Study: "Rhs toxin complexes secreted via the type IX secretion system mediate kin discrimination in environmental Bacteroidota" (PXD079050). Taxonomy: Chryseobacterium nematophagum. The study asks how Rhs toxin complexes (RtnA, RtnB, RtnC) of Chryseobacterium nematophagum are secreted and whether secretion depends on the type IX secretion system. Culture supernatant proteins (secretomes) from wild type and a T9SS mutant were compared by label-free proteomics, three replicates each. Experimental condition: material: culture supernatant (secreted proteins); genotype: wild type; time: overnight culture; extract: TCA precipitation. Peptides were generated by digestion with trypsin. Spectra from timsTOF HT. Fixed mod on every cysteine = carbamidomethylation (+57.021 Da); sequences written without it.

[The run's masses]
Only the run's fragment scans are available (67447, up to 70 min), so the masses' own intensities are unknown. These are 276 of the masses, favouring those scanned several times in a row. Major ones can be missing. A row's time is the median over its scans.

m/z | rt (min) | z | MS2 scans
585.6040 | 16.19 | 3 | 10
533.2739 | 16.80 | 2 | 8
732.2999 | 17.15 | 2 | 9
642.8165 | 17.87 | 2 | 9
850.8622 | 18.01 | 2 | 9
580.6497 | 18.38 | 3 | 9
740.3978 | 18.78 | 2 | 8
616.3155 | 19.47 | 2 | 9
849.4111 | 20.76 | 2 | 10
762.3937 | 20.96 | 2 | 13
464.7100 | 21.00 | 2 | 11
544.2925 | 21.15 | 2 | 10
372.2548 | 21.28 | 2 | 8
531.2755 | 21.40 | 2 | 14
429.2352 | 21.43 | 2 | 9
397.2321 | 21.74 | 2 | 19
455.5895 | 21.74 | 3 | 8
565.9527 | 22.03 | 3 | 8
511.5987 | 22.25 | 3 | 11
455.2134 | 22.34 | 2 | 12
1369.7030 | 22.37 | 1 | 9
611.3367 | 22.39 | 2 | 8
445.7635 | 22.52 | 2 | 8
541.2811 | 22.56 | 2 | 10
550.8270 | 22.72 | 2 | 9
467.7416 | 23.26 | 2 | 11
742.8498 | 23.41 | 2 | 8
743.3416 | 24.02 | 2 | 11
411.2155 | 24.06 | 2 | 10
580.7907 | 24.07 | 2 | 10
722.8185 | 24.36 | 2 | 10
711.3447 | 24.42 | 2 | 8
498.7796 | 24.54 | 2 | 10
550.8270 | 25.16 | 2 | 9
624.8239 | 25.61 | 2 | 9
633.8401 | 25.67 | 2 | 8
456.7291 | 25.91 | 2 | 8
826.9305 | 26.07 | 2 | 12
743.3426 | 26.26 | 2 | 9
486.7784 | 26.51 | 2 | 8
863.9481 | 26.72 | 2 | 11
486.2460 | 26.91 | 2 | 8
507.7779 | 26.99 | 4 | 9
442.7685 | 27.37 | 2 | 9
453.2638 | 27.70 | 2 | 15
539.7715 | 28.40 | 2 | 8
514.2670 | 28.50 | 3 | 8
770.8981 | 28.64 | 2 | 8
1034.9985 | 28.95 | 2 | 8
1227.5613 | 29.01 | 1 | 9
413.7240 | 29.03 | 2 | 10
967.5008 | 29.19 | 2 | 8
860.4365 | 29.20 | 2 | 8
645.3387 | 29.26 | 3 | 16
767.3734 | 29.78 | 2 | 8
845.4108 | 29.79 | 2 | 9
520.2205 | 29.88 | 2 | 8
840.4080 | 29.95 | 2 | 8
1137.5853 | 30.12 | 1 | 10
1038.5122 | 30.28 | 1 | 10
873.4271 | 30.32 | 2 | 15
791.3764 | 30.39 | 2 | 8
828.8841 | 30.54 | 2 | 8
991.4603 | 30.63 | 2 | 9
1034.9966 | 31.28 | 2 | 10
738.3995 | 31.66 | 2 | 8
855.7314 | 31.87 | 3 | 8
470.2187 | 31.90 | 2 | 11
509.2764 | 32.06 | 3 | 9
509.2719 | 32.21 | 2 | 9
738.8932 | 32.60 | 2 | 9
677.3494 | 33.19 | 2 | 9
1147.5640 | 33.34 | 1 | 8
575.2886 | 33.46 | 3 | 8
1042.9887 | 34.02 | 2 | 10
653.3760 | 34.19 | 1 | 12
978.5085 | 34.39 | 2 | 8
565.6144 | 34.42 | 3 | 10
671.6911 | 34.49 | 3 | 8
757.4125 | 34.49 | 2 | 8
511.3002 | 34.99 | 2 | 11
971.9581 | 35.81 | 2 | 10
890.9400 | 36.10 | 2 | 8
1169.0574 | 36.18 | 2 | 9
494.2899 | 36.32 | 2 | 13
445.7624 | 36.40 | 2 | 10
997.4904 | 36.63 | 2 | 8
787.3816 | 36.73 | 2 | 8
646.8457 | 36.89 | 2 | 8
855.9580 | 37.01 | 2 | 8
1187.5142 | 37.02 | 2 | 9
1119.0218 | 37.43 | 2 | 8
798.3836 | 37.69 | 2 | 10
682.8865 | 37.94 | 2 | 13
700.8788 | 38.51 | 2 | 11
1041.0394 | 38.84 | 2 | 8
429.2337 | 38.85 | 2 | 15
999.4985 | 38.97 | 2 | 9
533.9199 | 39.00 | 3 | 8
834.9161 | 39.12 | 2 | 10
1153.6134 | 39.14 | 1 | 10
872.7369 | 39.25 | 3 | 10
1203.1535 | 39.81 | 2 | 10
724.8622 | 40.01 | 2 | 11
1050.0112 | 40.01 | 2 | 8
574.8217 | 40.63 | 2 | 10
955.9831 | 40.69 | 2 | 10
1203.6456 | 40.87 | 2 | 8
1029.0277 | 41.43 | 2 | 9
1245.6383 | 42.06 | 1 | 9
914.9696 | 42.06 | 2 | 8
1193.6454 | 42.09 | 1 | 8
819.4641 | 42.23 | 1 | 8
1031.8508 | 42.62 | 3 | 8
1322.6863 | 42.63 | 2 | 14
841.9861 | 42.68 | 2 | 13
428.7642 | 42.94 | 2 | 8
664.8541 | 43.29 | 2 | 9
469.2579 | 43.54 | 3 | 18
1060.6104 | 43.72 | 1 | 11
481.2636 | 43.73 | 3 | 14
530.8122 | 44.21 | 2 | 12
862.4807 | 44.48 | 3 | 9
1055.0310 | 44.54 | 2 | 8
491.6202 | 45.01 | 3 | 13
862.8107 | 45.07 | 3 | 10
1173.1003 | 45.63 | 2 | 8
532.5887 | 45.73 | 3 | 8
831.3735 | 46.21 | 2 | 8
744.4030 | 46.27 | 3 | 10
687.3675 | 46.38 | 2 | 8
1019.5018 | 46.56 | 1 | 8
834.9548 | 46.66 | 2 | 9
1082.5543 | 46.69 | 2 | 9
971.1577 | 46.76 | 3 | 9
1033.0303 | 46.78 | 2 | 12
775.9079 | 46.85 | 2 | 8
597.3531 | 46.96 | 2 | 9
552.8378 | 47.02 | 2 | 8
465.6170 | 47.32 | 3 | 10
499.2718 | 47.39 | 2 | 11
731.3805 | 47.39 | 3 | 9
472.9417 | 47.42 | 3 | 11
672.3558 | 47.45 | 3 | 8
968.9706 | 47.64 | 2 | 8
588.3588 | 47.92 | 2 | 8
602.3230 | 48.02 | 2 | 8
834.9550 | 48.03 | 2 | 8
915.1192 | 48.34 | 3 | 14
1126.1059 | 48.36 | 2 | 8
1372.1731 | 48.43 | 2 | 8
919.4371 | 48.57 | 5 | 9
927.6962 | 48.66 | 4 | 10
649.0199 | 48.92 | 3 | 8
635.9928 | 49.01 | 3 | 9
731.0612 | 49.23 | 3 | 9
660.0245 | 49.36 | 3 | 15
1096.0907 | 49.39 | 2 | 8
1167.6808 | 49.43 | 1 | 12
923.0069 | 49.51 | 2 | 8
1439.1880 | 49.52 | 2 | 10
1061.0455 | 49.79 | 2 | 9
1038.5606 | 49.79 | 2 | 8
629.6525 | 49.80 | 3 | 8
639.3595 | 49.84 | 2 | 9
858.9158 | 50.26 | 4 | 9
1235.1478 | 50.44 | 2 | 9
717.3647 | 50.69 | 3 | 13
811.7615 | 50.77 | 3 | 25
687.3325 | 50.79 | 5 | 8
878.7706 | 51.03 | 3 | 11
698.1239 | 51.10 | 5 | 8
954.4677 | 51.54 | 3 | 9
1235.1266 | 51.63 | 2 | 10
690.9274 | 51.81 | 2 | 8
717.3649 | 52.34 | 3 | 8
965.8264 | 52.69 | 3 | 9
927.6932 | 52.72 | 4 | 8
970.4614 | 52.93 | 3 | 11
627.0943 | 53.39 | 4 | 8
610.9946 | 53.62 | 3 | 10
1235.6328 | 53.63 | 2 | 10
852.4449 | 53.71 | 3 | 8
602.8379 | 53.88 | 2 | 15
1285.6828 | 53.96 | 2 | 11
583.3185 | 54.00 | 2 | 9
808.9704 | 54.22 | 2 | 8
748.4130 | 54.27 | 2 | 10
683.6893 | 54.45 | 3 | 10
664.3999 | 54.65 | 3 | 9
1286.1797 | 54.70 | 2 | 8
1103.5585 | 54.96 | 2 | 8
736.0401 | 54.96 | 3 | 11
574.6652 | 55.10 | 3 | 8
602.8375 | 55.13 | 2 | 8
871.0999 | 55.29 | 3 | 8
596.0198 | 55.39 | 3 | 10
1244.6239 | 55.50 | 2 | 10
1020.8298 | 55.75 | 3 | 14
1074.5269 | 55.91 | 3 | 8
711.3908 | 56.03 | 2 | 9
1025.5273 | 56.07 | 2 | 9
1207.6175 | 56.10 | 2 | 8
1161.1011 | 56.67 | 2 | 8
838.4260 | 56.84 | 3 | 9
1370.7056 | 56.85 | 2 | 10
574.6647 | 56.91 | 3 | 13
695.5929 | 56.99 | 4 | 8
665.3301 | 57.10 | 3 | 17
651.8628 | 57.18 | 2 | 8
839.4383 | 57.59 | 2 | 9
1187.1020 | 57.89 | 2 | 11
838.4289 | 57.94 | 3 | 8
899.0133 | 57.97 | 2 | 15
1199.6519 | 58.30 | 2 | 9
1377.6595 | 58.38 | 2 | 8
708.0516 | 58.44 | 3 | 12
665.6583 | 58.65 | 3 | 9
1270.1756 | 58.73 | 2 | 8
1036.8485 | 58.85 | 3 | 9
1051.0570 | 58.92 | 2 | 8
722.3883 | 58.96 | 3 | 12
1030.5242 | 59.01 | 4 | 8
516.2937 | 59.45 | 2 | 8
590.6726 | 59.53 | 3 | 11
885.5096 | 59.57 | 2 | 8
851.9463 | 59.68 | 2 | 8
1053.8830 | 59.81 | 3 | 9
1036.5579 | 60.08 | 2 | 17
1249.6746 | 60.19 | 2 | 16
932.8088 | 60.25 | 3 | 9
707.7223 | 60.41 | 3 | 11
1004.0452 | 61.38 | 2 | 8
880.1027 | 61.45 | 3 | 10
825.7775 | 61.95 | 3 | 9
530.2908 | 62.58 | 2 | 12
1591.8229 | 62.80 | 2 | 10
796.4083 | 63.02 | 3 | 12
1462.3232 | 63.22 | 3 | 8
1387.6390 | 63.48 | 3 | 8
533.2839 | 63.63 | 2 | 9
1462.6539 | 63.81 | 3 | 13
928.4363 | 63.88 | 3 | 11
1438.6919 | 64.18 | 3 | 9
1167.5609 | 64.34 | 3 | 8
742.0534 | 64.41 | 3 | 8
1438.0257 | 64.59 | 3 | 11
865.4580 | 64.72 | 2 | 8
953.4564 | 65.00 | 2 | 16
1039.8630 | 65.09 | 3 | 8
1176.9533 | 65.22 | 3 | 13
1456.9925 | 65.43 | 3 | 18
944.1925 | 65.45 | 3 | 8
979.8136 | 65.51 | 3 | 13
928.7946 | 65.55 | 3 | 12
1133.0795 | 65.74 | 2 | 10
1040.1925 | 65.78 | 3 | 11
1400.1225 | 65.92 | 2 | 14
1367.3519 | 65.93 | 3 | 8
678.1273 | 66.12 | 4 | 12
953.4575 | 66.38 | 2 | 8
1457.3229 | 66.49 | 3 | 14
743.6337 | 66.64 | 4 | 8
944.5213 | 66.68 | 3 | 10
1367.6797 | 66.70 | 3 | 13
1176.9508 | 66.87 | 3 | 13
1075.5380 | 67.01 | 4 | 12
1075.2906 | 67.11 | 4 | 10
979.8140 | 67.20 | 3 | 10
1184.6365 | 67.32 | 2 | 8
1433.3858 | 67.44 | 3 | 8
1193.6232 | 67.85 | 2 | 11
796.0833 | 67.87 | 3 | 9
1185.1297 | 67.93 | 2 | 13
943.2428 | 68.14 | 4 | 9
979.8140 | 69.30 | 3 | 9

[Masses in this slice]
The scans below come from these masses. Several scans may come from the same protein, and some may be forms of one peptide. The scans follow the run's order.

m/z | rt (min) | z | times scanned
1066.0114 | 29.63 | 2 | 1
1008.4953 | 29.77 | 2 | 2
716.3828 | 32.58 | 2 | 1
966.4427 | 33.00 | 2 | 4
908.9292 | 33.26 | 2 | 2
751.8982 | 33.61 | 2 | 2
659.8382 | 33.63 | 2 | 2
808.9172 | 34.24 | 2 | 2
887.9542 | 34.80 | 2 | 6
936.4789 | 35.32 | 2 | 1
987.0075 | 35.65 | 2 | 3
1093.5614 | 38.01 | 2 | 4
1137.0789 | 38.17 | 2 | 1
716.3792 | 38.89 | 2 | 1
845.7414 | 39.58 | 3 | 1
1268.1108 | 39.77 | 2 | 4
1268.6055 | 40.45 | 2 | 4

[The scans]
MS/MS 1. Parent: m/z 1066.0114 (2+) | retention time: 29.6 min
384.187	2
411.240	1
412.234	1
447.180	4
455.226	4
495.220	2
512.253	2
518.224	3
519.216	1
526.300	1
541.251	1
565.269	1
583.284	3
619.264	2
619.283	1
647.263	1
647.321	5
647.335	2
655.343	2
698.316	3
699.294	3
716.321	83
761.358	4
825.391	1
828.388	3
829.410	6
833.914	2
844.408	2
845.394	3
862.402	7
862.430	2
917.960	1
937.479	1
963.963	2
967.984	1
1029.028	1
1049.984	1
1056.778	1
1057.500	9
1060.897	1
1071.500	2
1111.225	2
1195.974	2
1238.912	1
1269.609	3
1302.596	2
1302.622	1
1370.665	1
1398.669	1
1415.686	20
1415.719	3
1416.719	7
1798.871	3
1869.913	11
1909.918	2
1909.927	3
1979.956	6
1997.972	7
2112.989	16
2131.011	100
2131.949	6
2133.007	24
Peaks accounted for: 447.180 y5; 518.224 y6; 619.264 y7; 716.321 y8; 829.410 y9; 1071.500 y12; 1269.609 y14; 1370.665 y15; 647.321 b6; 761.358 b7; 862.402 b8; 1302.622 b13; 1415.686 b14; 1798.871 b18; 1869.913 b19; 963.963 b20++; 1997.972 b21; 698.316 y8-H2O; 699.294 y8-NH3; 844.408 b8-H2O; 845.394 b8-NH3; 1398.669 b14-NH3; 833.914 b17-H2O++; 1909.918 b20-NH3; 1979.956 b21-H2O; 1057.500 precursor-NH3++; 2131.011 precursor; 384.187 int. PTAN; 455.226 int. PTANA
Assignment: AKTCSVNTPTGNAIPTANAGAD
Confidence: 99%
Could also be: none in contention
Source protein: T9SS C-terminal target domain-containing protein (D1632_11050, A0A3M7LD22)

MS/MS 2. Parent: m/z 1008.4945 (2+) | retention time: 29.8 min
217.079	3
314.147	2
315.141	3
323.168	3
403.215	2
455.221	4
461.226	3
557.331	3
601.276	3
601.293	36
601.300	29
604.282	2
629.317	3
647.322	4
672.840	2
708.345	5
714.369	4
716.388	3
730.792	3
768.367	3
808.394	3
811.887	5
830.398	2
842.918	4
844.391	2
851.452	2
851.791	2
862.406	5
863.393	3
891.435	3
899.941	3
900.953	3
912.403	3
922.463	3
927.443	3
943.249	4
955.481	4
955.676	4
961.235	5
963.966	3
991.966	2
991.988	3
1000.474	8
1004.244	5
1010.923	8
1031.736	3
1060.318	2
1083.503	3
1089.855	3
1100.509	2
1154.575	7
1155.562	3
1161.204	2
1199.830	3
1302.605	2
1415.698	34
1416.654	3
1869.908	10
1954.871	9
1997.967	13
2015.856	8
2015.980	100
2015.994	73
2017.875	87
Relative to scan 1, the neutral mass is about 115.03 Da lighter. Shared peaks include that scan's b6, b8, b13, b14, b19 and b20++. Moved by the same mass: scan 1's y8 to 601.293 (y7 here), y9 to 714.369 (y8 here), y14 to 1154.575 (y13 here).
Peaks accounted for: 601.293 y7; 714.369 y8; 1154.575 y13; 647.322 b6; 862.406 b8; 1302.605 b13; 1415.698 b14; 708.345 b14++; 842.918 b17++; 899.941 b18++; 1869.908 b19; 963.966 b20++; 314.147 y4-H2O; 844.391 b8-H2O; 1100.509 b11-NH3; 891.435 b18-NH3++; 2015.980 precursor; 455.221 int. PTANA
Assignment: AKTCSVNTPTGNAIPTANAGA
Confidence: 90%
Could also be: none in contention
Source protein: T9SS C-terminal target domain-containing protein (D1632_11050, A0A3M7LD22)

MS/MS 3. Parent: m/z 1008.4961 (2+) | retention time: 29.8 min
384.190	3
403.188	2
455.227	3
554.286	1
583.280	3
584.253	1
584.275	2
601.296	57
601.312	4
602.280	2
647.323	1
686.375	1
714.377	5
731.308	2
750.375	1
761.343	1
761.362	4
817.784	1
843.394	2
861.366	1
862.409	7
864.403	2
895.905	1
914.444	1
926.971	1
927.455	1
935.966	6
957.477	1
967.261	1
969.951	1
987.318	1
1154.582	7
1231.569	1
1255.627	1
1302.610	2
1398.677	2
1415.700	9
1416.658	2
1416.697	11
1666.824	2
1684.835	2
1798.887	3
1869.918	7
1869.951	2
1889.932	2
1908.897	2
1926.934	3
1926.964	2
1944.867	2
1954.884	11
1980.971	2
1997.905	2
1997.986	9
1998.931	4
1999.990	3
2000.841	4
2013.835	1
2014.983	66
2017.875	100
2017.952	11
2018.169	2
Same precursor as scan 2 and at about the same time. The peaks in common include scan 2's b6, b8, b13, b14, b19, y7, y8 and y13.
Peaks accounted for: 601.296 y7; 714.377 y8; 1154.582 y13; 1255.627 y14; 647.323 b6; 761.362 b7; 862.409 b8; 1231.569 b12; 1302.610 b13; 1415.700 b14; 1684.835 b17; 1798.887 b18; 1869.918 b19; 1926.934 b20; 583.280 y7-H2O; 584.275 y7-NH3; 1398.677 b14-NH3; 1666.824 b17-H2O; 384.190 int. PTAN; 455.227 int. PTANA; 1416.697 b14 iso1
Assignment: AKTCSVNTPTGNAIPTANAGA
Confidence: 99%
Could also be: none in contention
Source protein: T9SS C-terminal target domain-containing protein (D1632_11050, A0A3M7LD22)

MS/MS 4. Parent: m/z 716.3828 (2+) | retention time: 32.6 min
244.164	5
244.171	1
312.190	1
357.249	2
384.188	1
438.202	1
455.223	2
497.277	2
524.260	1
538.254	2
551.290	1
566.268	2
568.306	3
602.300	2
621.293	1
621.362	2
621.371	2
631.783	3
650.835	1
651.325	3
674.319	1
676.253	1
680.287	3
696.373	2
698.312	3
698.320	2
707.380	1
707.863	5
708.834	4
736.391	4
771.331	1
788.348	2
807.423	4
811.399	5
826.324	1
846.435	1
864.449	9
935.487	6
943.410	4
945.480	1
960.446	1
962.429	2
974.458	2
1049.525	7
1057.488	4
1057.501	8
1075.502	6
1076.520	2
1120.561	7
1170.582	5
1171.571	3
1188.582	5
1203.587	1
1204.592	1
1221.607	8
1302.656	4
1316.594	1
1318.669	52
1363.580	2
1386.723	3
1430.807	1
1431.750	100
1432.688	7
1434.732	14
Peaks accounted for: 244.164 y2; 357.249 y3; 621.362 y5; 736.391 y6; 807.423 y7; 864.449 y8; 935.487 y9; 1049.525 y10; 1120.561 y11; 1221.607 y12; 1318.669 y13; 312.190 b3; 497.277 b5; 568.306 b6; 696.373 b8; 811.399 b9; 974.458 b10; 1075.502 b11; 1188.582 b12; 846.435 y8-H2O; 1203.587 y12-H2O; 1204.592 y12-NH3; 602.300 y12-H2O++; 650.835 y13-H2O++; 651.325 y13-NH3++; 551.290 b6-NH3; 1057.501 b11-H2O; 1170.582 b12-H2O; 1171.571 b12-NH3; 707.380 precursor-H2O++; 707.863 precursor-NH3++; 1431.750 precursor; 384.188 int. PTAN; 455.223 int. PTANA
Assignment: IPTANAGADYTIPK
Confidence: 99%
Could also be: none in contention
Source protein: T9SS C-terminal target domain-containing protein (D1632_11050, A0A3M7LD22)

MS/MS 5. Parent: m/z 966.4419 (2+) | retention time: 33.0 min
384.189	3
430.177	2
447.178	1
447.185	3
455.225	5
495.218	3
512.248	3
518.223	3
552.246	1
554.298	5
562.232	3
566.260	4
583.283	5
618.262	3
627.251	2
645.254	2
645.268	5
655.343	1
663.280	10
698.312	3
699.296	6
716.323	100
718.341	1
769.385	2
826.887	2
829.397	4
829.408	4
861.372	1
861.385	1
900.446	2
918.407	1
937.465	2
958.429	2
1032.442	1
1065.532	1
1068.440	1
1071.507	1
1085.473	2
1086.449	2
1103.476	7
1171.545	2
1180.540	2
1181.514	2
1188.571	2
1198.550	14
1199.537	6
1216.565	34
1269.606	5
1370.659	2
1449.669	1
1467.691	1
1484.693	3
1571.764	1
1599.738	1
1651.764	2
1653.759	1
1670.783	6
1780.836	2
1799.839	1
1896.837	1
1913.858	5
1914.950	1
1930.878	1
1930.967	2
Against scan 1, this peptide measures about 199.14 Da lighter. The peaks in common include scan 1's y5, y6, y8, y9, y12, y14 and y15. Shifted by that mass: scan 1's b7 to 562.232 (b5 here), b13 to 1103.476 (b11 here), b14 to 1216.565 (b12 here), b18 to 1599.738 (b16 here), b19 to 1670.783 (b17 here).
Peaks accounted for: 447.185 y5; 518.223 y6; 716.323 y8; 829.408 y9; 900.446 y10; 1071.507 y12; 1269.606 y14; 1370.659 y15; 1484.693 y16; 562.232 b5; 663.280 b6; 861.372 b8; 918.407 b9; 1032.442 b10; 1103.476 b11; 1216.565 b12; 1599.738 b16; 1670.783 b17; 698.312 y8-H2O; 699.296 y8-NH3; 430.177 b4-H2O; 645.268 b6-H2O; 1085.473 b11-H2O; 1086.449 b11-NH3; 1198.550 b12-H2O; 1199.537 b12-NH3; 1467.691 b15-H2O; 1653.759 b17-NH3; 1780.836 b19-H2O; 1188.571 a12; 384.189 int. PTAN; 455.225 int. PTANA; 512.248 int. PTANAG; 554.298 int. PTGNAI
Assignment: TCSVNTPTGNAIPTANAGAD
Confidence: 99%
Could also be: none in contention
Source protein: T9SS C-terminal target domain-containing protein (D1632_11050, A0A3M7LD22)

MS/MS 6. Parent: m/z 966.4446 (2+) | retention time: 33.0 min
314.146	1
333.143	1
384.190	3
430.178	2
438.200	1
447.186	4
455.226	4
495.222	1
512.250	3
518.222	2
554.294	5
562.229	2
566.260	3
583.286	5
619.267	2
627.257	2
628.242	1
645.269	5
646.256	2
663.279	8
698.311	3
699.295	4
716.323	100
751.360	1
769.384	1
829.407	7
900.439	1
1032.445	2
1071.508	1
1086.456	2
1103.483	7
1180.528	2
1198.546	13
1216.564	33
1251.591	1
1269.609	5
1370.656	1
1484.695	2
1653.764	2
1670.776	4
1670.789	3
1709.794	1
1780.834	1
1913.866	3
Same precursor as scan 5 and at about the same time. Shared peaks include that scan's y6, y8, y9, y10, y12, y14, y15 and y16.
Peaks accounted for: 333.143 y4; 447.186 y5; 518.222 y6; 619.267 y7; 716.323 y8; 829.407 y9; 900.439 y10; 1071.508 y12; 1269.609 y14; 1370.656 y15; 1484.695 y16; 1670.789 y18; 562.229 b5; 663.279 b6; 1032.445 b10; 1103.483 b11; 1216.564 b12; 1670.776 b17; 698.311 y8-H2O; 699.295 y8-NH3; 1251.591 y14-H2O; 430.178 b4-H2O; 645.269 b6-H2O; 646.256 b6-NH3; 1086.456 b11-NH3; 1198.546 b12-H2O; 1653.764 b17-NH3; 1709.794 b18-H2O; 1780.834 b19-H2O; 314.146 int. ANAG; 384.190 int. PTAN; 455.226 int. PTANA; 512.250 int. PTANAG; 554.294 int. PTGNAI
Assignment: TCSVNTPTGNAIPTANAGAD
Confidence: 99%
Could also be: none in contention
Source protein: T9SS C-terminal target domain-containing protein (D1632_11050, A0A3M7LD22)

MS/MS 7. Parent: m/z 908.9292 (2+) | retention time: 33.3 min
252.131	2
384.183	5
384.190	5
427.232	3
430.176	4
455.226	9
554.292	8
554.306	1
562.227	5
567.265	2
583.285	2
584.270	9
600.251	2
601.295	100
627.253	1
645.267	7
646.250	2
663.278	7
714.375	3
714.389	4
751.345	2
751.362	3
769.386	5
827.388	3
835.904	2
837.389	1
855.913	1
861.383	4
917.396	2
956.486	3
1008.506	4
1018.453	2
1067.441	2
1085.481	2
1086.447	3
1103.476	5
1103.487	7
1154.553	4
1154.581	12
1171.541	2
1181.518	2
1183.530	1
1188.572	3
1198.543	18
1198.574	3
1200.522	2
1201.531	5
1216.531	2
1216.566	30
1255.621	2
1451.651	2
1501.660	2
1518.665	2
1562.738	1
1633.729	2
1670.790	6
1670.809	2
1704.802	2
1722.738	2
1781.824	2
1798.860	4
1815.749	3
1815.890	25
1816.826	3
Relative to scan 5, this peptide measures about 115.03 Da lighter. Shared peaks include scan 5's b5, b6, b8, b11, b12 and b17. Shifted by that mass: scan 5's y8 to 601.295 (y7 here), y9 to 714.375 (y8 here), y12 to 956.486 (y11 here), y14 to 1154.581 (y13 here), y15 to 1255.621 (y14 here).
Peaks accounted for: 601.295 y7; 714.375 y8; 956.486 y11; 1154.581 y13; 1255.621 y14; 562.227 b5; 663.278 b6; 861.383 b8; 1103.476 b11; 1216.566 b12; 1670.790 b17; 583.285 y7-H2O; 584.270 y7-NH3; 430.176 b4-H2O; 645.267 b6-H2O; 646.250 b6-NH3; 1085.481 b11-H2O; 1086.447 b11-NH3; 1198.543 b12-H2O; 1188.572 a12; 384.190 int. PTAN; 455.226 int. PTANA; 554.292 int. PTGNAI
Assignment: TCSVNTPTGNAIPTANAGA
Confidence: 90%
Could also be: none in contention
Source protein: T9SS C-terminal target domain-containing protein (D1632_11050, A0A3M7LD22)

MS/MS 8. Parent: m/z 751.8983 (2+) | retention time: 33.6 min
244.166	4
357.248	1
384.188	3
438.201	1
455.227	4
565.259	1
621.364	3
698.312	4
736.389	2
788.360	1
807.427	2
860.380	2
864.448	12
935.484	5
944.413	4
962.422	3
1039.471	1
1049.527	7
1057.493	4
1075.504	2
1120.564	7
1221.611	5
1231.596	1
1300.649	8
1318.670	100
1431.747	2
Compared with scan 4, the neutral mass is about 71.03 Da heavier. Recurring here: that scan's y6, y7, y8, y9, y10, y11, y12 and y13.
Peaks accounted for: 244.166 y2; 357.248 y3; 621.364 y5; 736.389 y6; 807.427 y7; 864.448 y8; 935.484 y9; 1049.527 y10; 1120.564 y11; 1221.611 y12; 1318.670 y13; 1431.747 y14; 1300.649 y13-H2O; 384.188 int. PTAN; 455.227 int. PTANA
Assignment: AIPTANAGADYTIPK
Confidence: 99%
Could also be: none in contention
Source protein: T9SS C-terminal target domain-containing protein (D1632_11050, A0A3M7LD22)

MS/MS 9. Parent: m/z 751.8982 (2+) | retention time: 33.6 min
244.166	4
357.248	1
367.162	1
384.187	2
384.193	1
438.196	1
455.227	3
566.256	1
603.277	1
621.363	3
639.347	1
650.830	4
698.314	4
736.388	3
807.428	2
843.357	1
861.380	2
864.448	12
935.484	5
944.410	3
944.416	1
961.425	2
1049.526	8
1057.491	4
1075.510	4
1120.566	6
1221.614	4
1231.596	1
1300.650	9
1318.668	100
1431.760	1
Same precursor as scan 8 and at about the same time. Shared peaks include scan 8's y7, y8, y9, y10, y11, y12, y13 and y14.
Peaks accounted for: 244.166 y2; 357.248 y3; 621.363 y5; 736.388 y6; 807.428 y7; 864.448 y8; 935.484 y9; 1049.526 y10; 1120.566 y11; 1221.614 y12; 1318.668 y13; 1431.760 y14; 639.347 b7; 1300.650 y13-H2O; 650.830 y13-H2O++; 384.187 int. PTAN; 455.227 int. PTANA
Assignment: AIPTANAGADYTIPK
Confidence: 99%
Could also be: none in contention
Source protein: T9SS C-terminal target domain-containing protein (D1632_11050, A0A3M7LD22)

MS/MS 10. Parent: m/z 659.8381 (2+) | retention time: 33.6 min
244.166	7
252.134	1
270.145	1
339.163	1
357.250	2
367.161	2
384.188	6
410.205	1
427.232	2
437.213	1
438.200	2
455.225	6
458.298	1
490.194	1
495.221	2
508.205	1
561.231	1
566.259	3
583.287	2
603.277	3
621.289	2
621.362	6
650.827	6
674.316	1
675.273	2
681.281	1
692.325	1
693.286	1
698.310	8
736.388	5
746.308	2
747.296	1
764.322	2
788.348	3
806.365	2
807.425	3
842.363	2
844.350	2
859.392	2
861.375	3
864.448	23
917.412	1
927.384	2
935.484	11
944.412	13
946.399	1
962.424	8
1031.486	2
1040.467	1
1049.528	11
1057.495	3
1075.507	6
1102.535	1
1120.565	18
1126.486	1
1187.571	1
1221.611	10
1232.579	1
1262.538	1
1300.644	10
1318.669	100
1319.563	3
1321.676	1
Compared with scan 4, this peptide measures about 113.09 Da lighter. Shared peaks include scan 4's y5, y6, y7, y8, y9, y10, y11 and y12. Moved by the same mass: that scan's b5 to 384.188 (b4 here), b6 to 455.225 (b5 here), b8 to 583.287 (b7 here), b9 to 698.310 (b8 here), b10 to 861.375 (b9 here).
Peaks accounted for: 244.166 y2; 357.250 y3; 458.298 y4; 621.362 y5; 736.388 y6; 807.425 y7; 864.448 y8; 935.484 y9; 1049.528 y10; 1120.565 y11; 1221.611 y12; 270.145 b3; 384.188 b4; 455.225 b5; 583.287 b7; 698.310 b8; 861.375 b9; 962.424 b10; 1075.507 b11; 252.134 b3-H2O; 367.161 b4-NH3; 437.213 b5-H2O; 438.200 b5-NH3; 495.221 b6-NH3; 566.259 b7-NH3; 681.281 b8-NH3; 844.350 b9-NH3; 944.412 b10-H2O; 1057.495 b11-H2O; 427.232 a5; 650.827 precursor-H2O++; 1318.669 precursor
Assignment: PTANAGADYTIPK
Confidence: 99%
Could also be: none in contention
Source protein: T9SS C-terminal target domain-containing protein (D1632_11050, A0A3M7LD22)

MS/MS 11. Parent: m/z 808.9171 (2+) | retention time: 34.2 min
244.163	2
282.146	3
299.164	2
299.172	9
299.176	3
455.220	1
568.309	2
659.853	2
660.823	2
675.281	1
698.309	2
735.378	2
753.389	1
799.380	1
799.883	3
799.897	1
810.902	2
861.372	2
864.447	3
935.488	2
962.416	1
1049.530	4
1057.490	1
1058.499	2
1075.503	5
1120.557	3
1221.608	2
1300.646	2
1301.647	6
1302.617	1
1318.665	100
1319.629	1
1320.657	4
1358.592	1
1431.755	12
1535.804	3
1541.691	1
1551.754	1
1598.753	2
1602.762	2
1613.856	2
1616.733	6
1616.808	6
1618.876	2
Compared with scan 8, the neutral mass is about 114.04 Da heavier. The peaks in common include that scan's y2, y8, y9, y10, y11, y12, y13 and y14.
Peaks accounted for: 244.163 y2; 864.447 y8; 935.488 y9; 1049.530 y10; 1120.557 y11; 1221.608 y12; 1318.665 y13; 1431.755 y14; 299.172 b3; 568.309 b6; 753.389 b8; 1300.646 y13-H2O; 1301.647 y13-NH3; 282.146 b3-NH3; 735.378 b8-H2O
Assignment: NAIPTANAGADYTIPK
Confidence: 99%
Could also be: none in contention
Source protein: T9SS C-terminal target domain-containing protein (D1632_11050, A0A3M7LD22)

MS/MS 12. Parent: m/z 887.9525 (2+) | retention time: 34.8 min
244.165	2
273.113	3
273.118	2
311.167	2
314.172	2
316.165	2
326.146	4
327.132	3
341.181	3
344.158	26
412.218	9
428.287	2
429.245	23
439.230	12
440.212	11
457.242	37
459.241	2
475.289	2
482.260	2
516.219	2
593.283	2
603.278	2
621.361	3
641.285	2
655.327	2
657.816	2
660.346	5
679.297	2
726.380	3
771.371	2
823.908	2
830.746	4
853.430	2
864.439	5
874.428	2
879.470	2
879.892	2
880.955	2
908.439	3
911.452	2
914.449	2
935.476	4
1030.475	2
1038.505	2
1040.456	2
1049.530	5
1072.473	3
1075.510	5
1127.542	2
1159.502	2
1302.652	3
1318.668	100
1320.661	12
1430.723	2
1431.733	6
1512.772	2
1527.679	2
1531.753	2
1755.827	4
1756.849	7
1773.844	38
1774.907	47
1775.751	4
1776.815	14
Against scan 11, the neutral mass is about 158.07 Da heavier. The peaks in common include that scan's y2, y8, y9, y10, y13 and y14. Shifted by that mass: scan 11's b3 to 457.242 (b5 here), b6 to 726.380 (b8 here), b8 to 911.452 (b10 here).
Peaks accounted for: 244.165 y2; 621.361 y5; 864.439 y8; 935.476 y9; 1049.530 y10; 1318.668 y13; 1431.733 y14; 273.118 b3; 344.158 b4; 457.242 b5; 726.380 b8; 911.452 b10; 1531.753 b16; 459.241 y9-H2O++; 326.146 b4-H2O; 327.132 b4-NH3; 439.230 b5-H2O; 440.212 b5-NH3; 429.245 a5; 1774.907 precursor
Assignment: TGNAIPTANAGADYTIPK
Confidence: 90%
Could also be: none in contention
Source protein: T9SS C-terminal target domain-containing protein (D1632_11050, A0A3M7LD22)

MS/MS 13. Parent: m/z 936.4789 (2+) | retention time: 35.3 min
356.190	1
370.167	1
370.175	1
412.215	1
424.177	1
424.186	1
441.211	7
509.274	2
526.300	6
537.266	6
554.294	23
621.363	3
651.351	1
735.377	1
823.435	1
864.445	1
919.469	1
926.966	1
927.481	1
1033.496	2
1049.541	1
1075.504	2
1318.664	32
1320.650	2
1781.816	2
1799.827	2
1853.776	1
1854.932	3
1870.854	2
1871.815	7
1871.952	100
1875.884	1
Compared with scan 12, the neutral mass is about 97.05 Da heavier. The peaks in common include scan 12's y5, y8, y10 and y13. Shifted by that mass: scan 12's b3 to 370.175 (b4 here), b4 to 441.211 (b5 here), b5 to 554.294 (b6 here), b8 to 823.435 (b9 here).
Peaks accounted for: 621.363 y5; 864.445 y8; 1049.541 y10; 1318.664 y13; 370.175 b4; 441.211 b5; 554.294 b6; 651.351 b7; 823.435 b9; 424.186 b5-NH3; 537.266 b6-NH3; 735.377 b8-NH3; 919.469 b10-H2O; 526.300 a6; 927.481 precursor-H2O++; 1871.952 precursor
Assignment: PTGNAIPTANAGADYTIPK
Confidence: 90%
Could also be: none in contention
Source protein: T9SS C-terminal target domain-containing protein (D1632_11050, A0A3M7LD22)

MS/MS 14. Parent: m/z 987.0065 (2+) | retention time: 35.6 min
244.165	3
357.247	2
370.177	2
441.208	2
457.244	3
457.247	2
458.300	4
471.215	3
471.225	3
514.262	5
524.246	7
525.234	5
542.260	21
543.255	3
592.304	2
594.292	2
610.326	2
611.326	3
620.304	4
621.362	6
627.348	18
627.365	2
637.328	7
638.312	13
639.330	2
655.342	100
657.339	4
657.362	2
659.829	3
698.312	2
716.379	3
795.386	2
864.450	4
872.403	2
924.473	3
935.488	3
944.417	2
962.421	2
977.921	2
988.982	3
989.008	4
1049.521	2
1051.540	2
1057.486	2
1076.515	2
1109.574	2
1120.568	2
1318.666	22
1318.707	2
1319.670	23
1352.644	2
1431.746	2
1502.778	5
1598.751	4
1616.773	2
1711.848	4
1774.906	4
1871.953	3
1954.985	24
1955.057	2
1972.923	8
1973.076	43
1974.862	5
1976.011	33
Against scan 13, the neutral mass is about 101.06 Da heavier. Shared peaks include scan 13's y5, y8, y10 and y13. Shifted by that mass: that scan's b5 to 542.260 (b6 here), b6 to 655.342 (b7 here), b9 to 924.473 (b10 here).
Peaks accounted for: 244.165 y2; 357.247 y3; 458.300 y4; 621.362 y5; 864.450 y8; 935.488 y9; 1049.521 y10; 1120.568 y11; 1318.666 y13; 659.829 y13++; 1431.746 y14; 716.379 y14++; 1502.778 y15; 1774.906 y18; 1871.953 y19; 471.215 b5; 542.260 b6; 655.342 b7; 924.473 b10; 1109.574 b12; 1352.644 b15; 1616.773 b17; 524.246 b6-H2O; 525.234 b6-NH3; 637.328 b7-H2O; 638.312 b7-NH3; 1598.751 b17-H2O; 1711.848 b18-H2O; 514.262 a6; 627.348 a7; 441.208 int. PTGNA; 1319.670 y13 iso1
Assignment: TPTGNAIPTANAGADYTIPK
Confidence: 99%
Could also be: none in contention
Source protein: T9SS C-terminal target domain-containing protein (D1632_11050, A0A3M7LD22)

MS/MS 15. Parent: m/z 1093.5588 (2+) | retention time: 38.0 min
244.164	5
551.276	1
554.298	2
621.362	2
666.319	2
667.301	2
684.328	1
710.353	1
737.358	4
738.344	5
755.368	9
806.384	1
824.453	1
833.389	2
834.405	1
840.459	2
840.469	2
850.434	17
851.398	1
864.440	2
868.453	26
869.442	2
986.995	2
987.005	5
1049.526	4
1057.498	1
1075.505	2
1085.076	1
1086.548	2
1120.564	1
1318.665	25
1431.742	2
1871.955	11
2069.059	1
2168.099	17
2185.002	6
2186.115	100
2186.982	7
Relative to scan 14, the neutral mass is about 213.10 Da heavier. Shared peaks include that scan's y2, y5, y8, y10, y11, y13, y14 and y19. Moved by the same mass: that scan's b5 to 684.328 (b7 here), b6 to 755.368 (b8 here), b7 to 868.453 (b9 here).
Peaks accounted for: 244.164 y2; 621.362 y5; 864.440 y8; 1049.526 y10; 1120.564 y11; 1318.665 y13; 1431.742 y14; 1871.955 y19; 987.005 y20++; 684.328 b7; 755.368 b8; 868.453 b9; 666.319 b7-H2O; 667.301 b7-NH3; 737.358 b8-H2O; 738.344 b8-NH3; 850.434 b9-H2O; 840.459 a9; 2186.115 precursor; 554.298 int. PTGNAI
Assignment: VNTPTGNAIPTANAGADYTIPK
Confidence: 90%
Could also be: none in contention
Source protein: T9SS C-terminal target domain-containing protein (D1632_11050, A0A3M7LD22)

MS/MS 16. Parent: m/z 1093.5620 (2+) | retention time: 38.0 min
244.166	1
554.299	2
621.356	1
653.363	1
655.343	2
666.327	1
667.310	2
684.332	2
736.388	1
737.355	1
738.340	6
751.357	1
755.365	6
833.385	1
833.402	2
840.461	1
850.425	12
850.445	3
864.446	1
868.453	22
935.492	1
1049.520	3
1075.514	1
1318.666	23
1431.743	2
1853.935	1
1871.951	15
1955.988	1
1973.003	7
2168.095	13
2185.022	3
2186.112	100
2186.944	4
The same precursor as scan 15 and at about the same time. Shared peaks include that scan's b9, y2, y5, y8, y10, y13, y14 and y19.
Peaks accounted for: 244.166 y2; 621.356 y5; 736.388 y6; 864.446 y8; 935.492 y9; 1049.520 y10; 1318.666 y13; 1431.743 y14; 1871.951 y19; 1973.003 y20; 684.332 b7; 755.365 b8; 868.453 b9; 1853.935 y19-H2O; 1955.988 y20-NH3; 666.327 b7-H2O; 667.310 b7-NH3; 737.355 b8-H2O; 738.340 b8-NH3; 850.445 b9-H2O; 840.461 a9; 2186.112 precursor
Assignment: VNTPTGNAIPTANAGADYTIPK
Confidence: 99%
Could also be: none in contention
Source protein: T9SS C-terminal target domain-containing protein (D1632_11050, A0A3M7LD22)

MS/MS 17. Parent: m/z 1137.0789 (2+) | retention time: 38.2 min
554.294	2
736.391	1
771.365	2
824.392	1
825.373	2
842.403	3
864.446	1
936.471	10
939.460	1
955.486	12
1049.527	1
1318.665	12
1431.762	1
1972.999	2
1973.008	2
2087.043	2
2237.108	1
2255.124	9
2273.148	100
Compared with scan 16, this peptide measures about 87.03 Da heavier. Recurring here: that scan's y6, y8, y10, y13, y14 and y20. Shifted by that mass: scan 16's b7 to 771.365 (b8 here), b8 to 842.403 (b9 here), b9 to 955.486 (b10 here).
Peaks accounted for: 736.391 y6; 864.446 y8; 1049.527 y10; 1318.665 y13; 1431.762 y14; 1972.999 y20; 2087.043 y21; 771.365 b8; 842.403 b9; 955.486 b10; 824.392 b9-H2O; 825.373 b9-NH3; 2273.148 precursor; 554.294 int. PTGNAI
Assignment: SVNTPTGNAIPTANAGADYTIPK
Confidence: 90%
Could also be: none in contention
Source protein: T9SS C-terminal target domain-containing protein (D1632_11050, A0A3M7LD22)

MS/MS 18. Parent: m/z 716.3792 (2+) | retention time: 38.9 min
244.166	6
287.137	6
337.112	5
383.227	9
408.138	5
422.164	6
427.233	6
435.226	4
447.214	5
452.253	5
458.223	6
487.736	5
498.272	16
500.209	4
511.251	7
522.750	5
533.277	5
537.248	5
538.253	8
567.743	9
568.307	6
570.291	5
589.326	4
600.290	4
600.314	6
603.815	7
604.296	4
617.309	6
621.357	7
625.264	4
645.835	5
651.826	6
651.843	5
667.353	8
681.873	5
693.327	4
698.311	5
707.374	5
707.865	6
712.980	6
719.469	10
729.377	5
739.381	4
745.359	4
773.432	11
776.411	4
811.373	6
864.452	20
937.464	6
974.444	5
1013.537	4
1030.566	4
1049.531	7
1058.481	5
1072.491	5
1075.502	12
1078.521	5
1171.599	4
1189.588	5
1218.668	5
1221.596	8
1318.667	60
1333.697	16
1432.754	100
The same precursor as scan 4, but 6 min later. Recurring here: scan 4's b10, b11, y2, y5, y8, y10, y12 and y13.
Peaks accounted for: 244.166 y2; 621.357 y5; 864.452 y8; 1049.531 y10; 1221.596 y12; 1318.667 y13; 383.227 b4; 568.307 b6; 974.444 b10; 1075.502 b11; 1058.481 b11-NH3; 707.374 precursor-H2O++; 707.865 precursor-NH3++; 287.137 int. TAN
Assignment: IPTANAGADYTIPK
Confidence: 99%
Could also be: none in contention
Source protein: T9SS C-terminal target domain-containing protein (D1632_11050, A0A3M7LD22)

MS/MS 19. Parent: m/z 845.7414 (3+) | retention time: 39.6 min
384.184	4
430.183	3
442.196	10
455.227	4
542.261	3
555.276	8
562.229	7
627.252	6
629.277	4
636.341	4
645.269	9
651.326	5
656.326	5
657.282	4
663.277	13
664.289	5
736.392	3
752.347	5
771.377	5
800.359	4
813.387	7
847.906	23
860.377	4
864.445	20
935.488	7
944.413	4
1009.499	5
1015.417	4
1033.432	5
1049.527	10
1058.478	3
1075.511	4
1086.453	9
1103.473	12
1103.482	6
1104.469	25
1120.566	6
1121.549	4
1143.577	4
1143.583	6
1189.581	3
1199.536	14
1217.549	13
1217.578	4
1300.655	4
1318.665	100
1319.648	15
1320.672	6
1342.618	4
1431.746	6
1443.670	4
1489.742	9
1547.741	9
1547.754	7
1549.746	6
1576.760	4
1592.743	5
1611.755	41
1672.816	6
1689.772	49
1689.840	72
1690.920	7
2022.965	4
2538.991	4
Relative to scan 17, this peptide measures about 262.06 Da heavier. The peaks in common include scan 17's y6, y8, y10, y13 and y14. Shifted by that mass: scan 17's b8 to 1033.432 (b10 here), b9 to 1104.469 (b11 here), b10 to 1217.549 (b12 here).
Peaks accounted for: 736.392 y6; 864.445 y8; 935.488 y9; 1049.527 y10; 1120.566 y11; 1318.665 y13; 1431.746 y14; 1217.578 y24++; 562.229 b5; 663.277 b6; 1033.432 b10; 1104.469 b11; 1217.549 b12; 1300.655 y13-H2O; 651.326 y13-NH3++; 430.183 b4-H2O; 645.269 b6-H2O; 1015.417 b10-H2O; 1086.453 b11-H2O; 1199.536 b12-H2O; 442.196 int. PTGN[Deamidated]A; 455.227 int. PTANA; 555.276 int. PTGN[Deamidated]AI
Assignment: TCSVNTPTGN[Deamidated]AIPTANAGADYTIPK
Confidence: 85%
Could also be: none in contention
Source protein: T9SS C-terminal target domain-containing protein (D1632_11050, A0A3M7LD22)

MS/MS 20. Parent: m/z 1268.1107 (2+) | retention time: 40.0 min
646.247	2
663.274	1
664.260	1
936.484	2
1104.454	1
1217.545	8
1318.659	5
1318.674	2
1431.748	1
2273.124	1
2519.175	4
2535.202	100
Same neutral mass as scan 19, in a different charge state and at about the same time. A modification may sit on another residue here, which would move the fragments between the two sites. Recurring here: that scan's b11, b12, y13 and y14.
Peaks accounted for: 1318.659 y13; 1431.748 y14; 936.484 y19++; 664.260 b6; 1104.454 b11; 1217.545 b12; 646.247 b6-H2O; 2535.202 precursor
Assignment: TCSVN[Deamidated]TPTGNAIPTANAGADYTIPK
Confidence: 50%
Could also be: none in contention
Source protein: T9SS C-terminal target domain-containing protein (D1632_11050, A0A3M7LD22), if the peptide is right

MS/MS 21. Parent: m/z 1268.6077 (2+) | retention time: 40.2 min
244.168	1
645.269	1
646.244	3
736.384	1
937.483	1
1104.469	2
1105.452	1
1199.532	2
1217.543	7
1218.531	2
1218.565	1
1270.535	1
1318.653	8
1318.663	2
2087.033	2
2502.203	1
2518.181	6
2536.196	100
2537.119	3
Peaks accounted for: 244.168 y2; 736.384 y6; 1318.663 y13; 1104.469 b11; 1217.543 b12; 646.244 b6-H2O; 1199.532 b12-H2O
Assignment: TCSVN[Deamidated]TPTGNAIPTANAGADYTIPK via the M+1 peak
Confidence: 55%
Could also be: none in contention
Source protein: T9SS C-terminal target domain-containing protein (D1632_11050, A0A3M7LD22), if the peptide is right

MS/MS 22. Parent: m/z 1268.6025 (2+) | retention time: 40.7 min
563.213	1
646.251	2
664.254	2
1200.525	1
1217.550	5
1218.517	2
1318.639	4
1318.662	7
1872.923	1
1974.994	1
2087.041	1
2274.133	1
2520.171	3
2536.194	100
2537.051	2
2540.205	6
Relative to scan 19, the neutral mass is about 0.99 Da heavier. The peaks in common include scan 19's y13. Moved by the same mass: that scan's b5 to 563.213, b6 to 664.254, b12 to 1218.517.
Peaks accounted for: 1318.662 y13; 1872.923 y19; 563.213 b5; 664.254 b6; 1218.517 b12; 646.251 b6-H2O; 1200.525 b12-H2O
Assignment: TCSVN[Deamidated]TPTGN[Deamidated]AIPTANAGADYTIPK
Confidence: 50%
Could also be: none in contention
Source protein: T9SS C-terminal target domain-containing protein (D1632_11050, A0A3M7LD22), if the peptide is right

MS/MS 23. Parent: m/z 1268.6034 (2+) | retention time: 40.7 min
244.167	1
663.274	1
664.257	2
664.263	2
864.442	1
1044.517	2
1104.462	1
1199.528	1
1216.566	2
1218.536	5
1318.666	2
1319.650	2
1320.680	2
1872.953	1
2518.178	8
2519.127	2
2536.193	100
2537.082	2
Peaks accounted for: 244.167 y2; 864.442 y8; 1318.666 y13; 1872.953 y19; 1044.517 y21++; 663.274 b6; 1104.462 b11; 1199.528 b12-H2O
Assignment: TCSVNTPTGN[Deamidated]AIPTANAGADYTIPK via the M+1 peak
Confidence: 35%
Could also be: TCSVN[Deamidated]TPTGNAIPTAN[Deamidated]AGADYTIPK (confidence 20%); TCSVN[Deamidated]TPTGN[Deamidated]AIPTANAGADYTIPK (confidence 15%); TCSVN[Deamidated]TPTGNAIPTANAGADYTIPK via the M+1 peak (confidence 10%)
Source protein: T9SS C-terminal target domain-containing protein (D1632_11050, A0A3M7LD22)

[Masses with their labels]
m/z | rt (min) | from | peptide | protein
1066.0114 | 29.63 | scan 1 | AKTCSVNTPTGNAIPTANAGAD | T9SS C-terminal target domain-containing protein (A0A3M7LD22)
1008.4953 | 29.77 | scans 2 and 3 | AKTCSVNTPTGNAIPTANAGA | T9SS C-terminal target domain-containing protein (A0A3M7LD22)
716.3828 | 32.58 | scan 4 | IPTANAGADYTIPK | T9SS C-terminal target domain-containing protein (A0A3M7LD22)
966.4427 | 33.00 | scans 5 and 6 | TCSVNTPTGNAIPTANAGAD | T9SS C-terminal target domain-containing protein (A0A3M7LD22)
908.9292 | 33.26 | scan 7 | TCSVNTPTGNAIPTANAGA | T9SS C-terminal target domain-containing protein (A0A3M7LD22)
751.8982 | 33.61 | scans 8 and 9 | AIPTANAGADYTIPK | T9SS C-terminal target domain-containing protein (A0A3M7LD22)
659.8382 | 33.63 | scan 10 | PTANAGADYTIPK | T9SS C-terminal target domain-containing protein (A0A3M7LD22)
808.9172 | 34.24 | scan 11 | NAIPTANAGADYTIPK | T9SS C-terminal target domain-containing protein (A0A3M7LD22)
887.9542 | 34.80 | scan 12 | TGNAIPTANAGADYTIPK | T9SS C-terminal target domain-containing protein (A0A3M7LD22)
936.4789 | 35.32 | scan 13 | PTGNAIPTANAGADYTIPK | T9SS C-terminal target domain-containing protein (A0A3M7LD22)
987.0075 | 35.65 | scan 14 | TPTGNAIPTANAGADYTIPK | T9SS C-terminal target domain-containing protein (A0A3M7LD22)
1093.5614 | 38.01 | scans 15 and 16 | VNTPTGNAIPTANAGADYTIPK | T9SS C-terminal target domain-containing protein (A0A3M7LD22)
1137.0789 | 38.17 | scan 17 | SVNTPTGNAIPTANAGADYTIPK | T9SS C-terminal target domain-containing protein (A0A3M7LD22)
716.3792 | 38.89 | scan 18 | IPTANAGADYTIPK | T9SS C-terminal target domain-containing protein (A0A3M7LD22)
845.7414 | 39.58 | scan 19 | TCSVNTPTGN[Deamidated]AIPTANAGADYTIPK | T9SS C-terminal target domain-containing protein (A0A3M7LD22)
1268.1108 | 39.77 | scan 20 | TCSVN[Deamidated]TPTGNAIPTANAGADYTIPK (uncertain) | T9SS C-terminal target domain-containing protein (A0A3M7LD22), if the peptide is right
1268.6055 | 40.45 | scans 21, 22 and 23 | TCSVN[Deamidated]TPTGNAIPTANAGADYTIPK via the M+1 peak (uncertain) | T9SS C-terminal target domain-containing protein (A0A3M7LD22), if the peptide is right

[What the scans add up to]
- Scans 1, 2, 3, 4, 5, 6, 7, 8, 9, 10, 11, 12, 13, 14, 15, 16, 17, 18, 19 and 23: 14 peptides of T9SS C-terminal target domain-containing protein (D1632_11050, A0A3M7LD22). These scans cover residues 404-430 of its 975 residues. Scans 20, 21 and 22 may belong here too.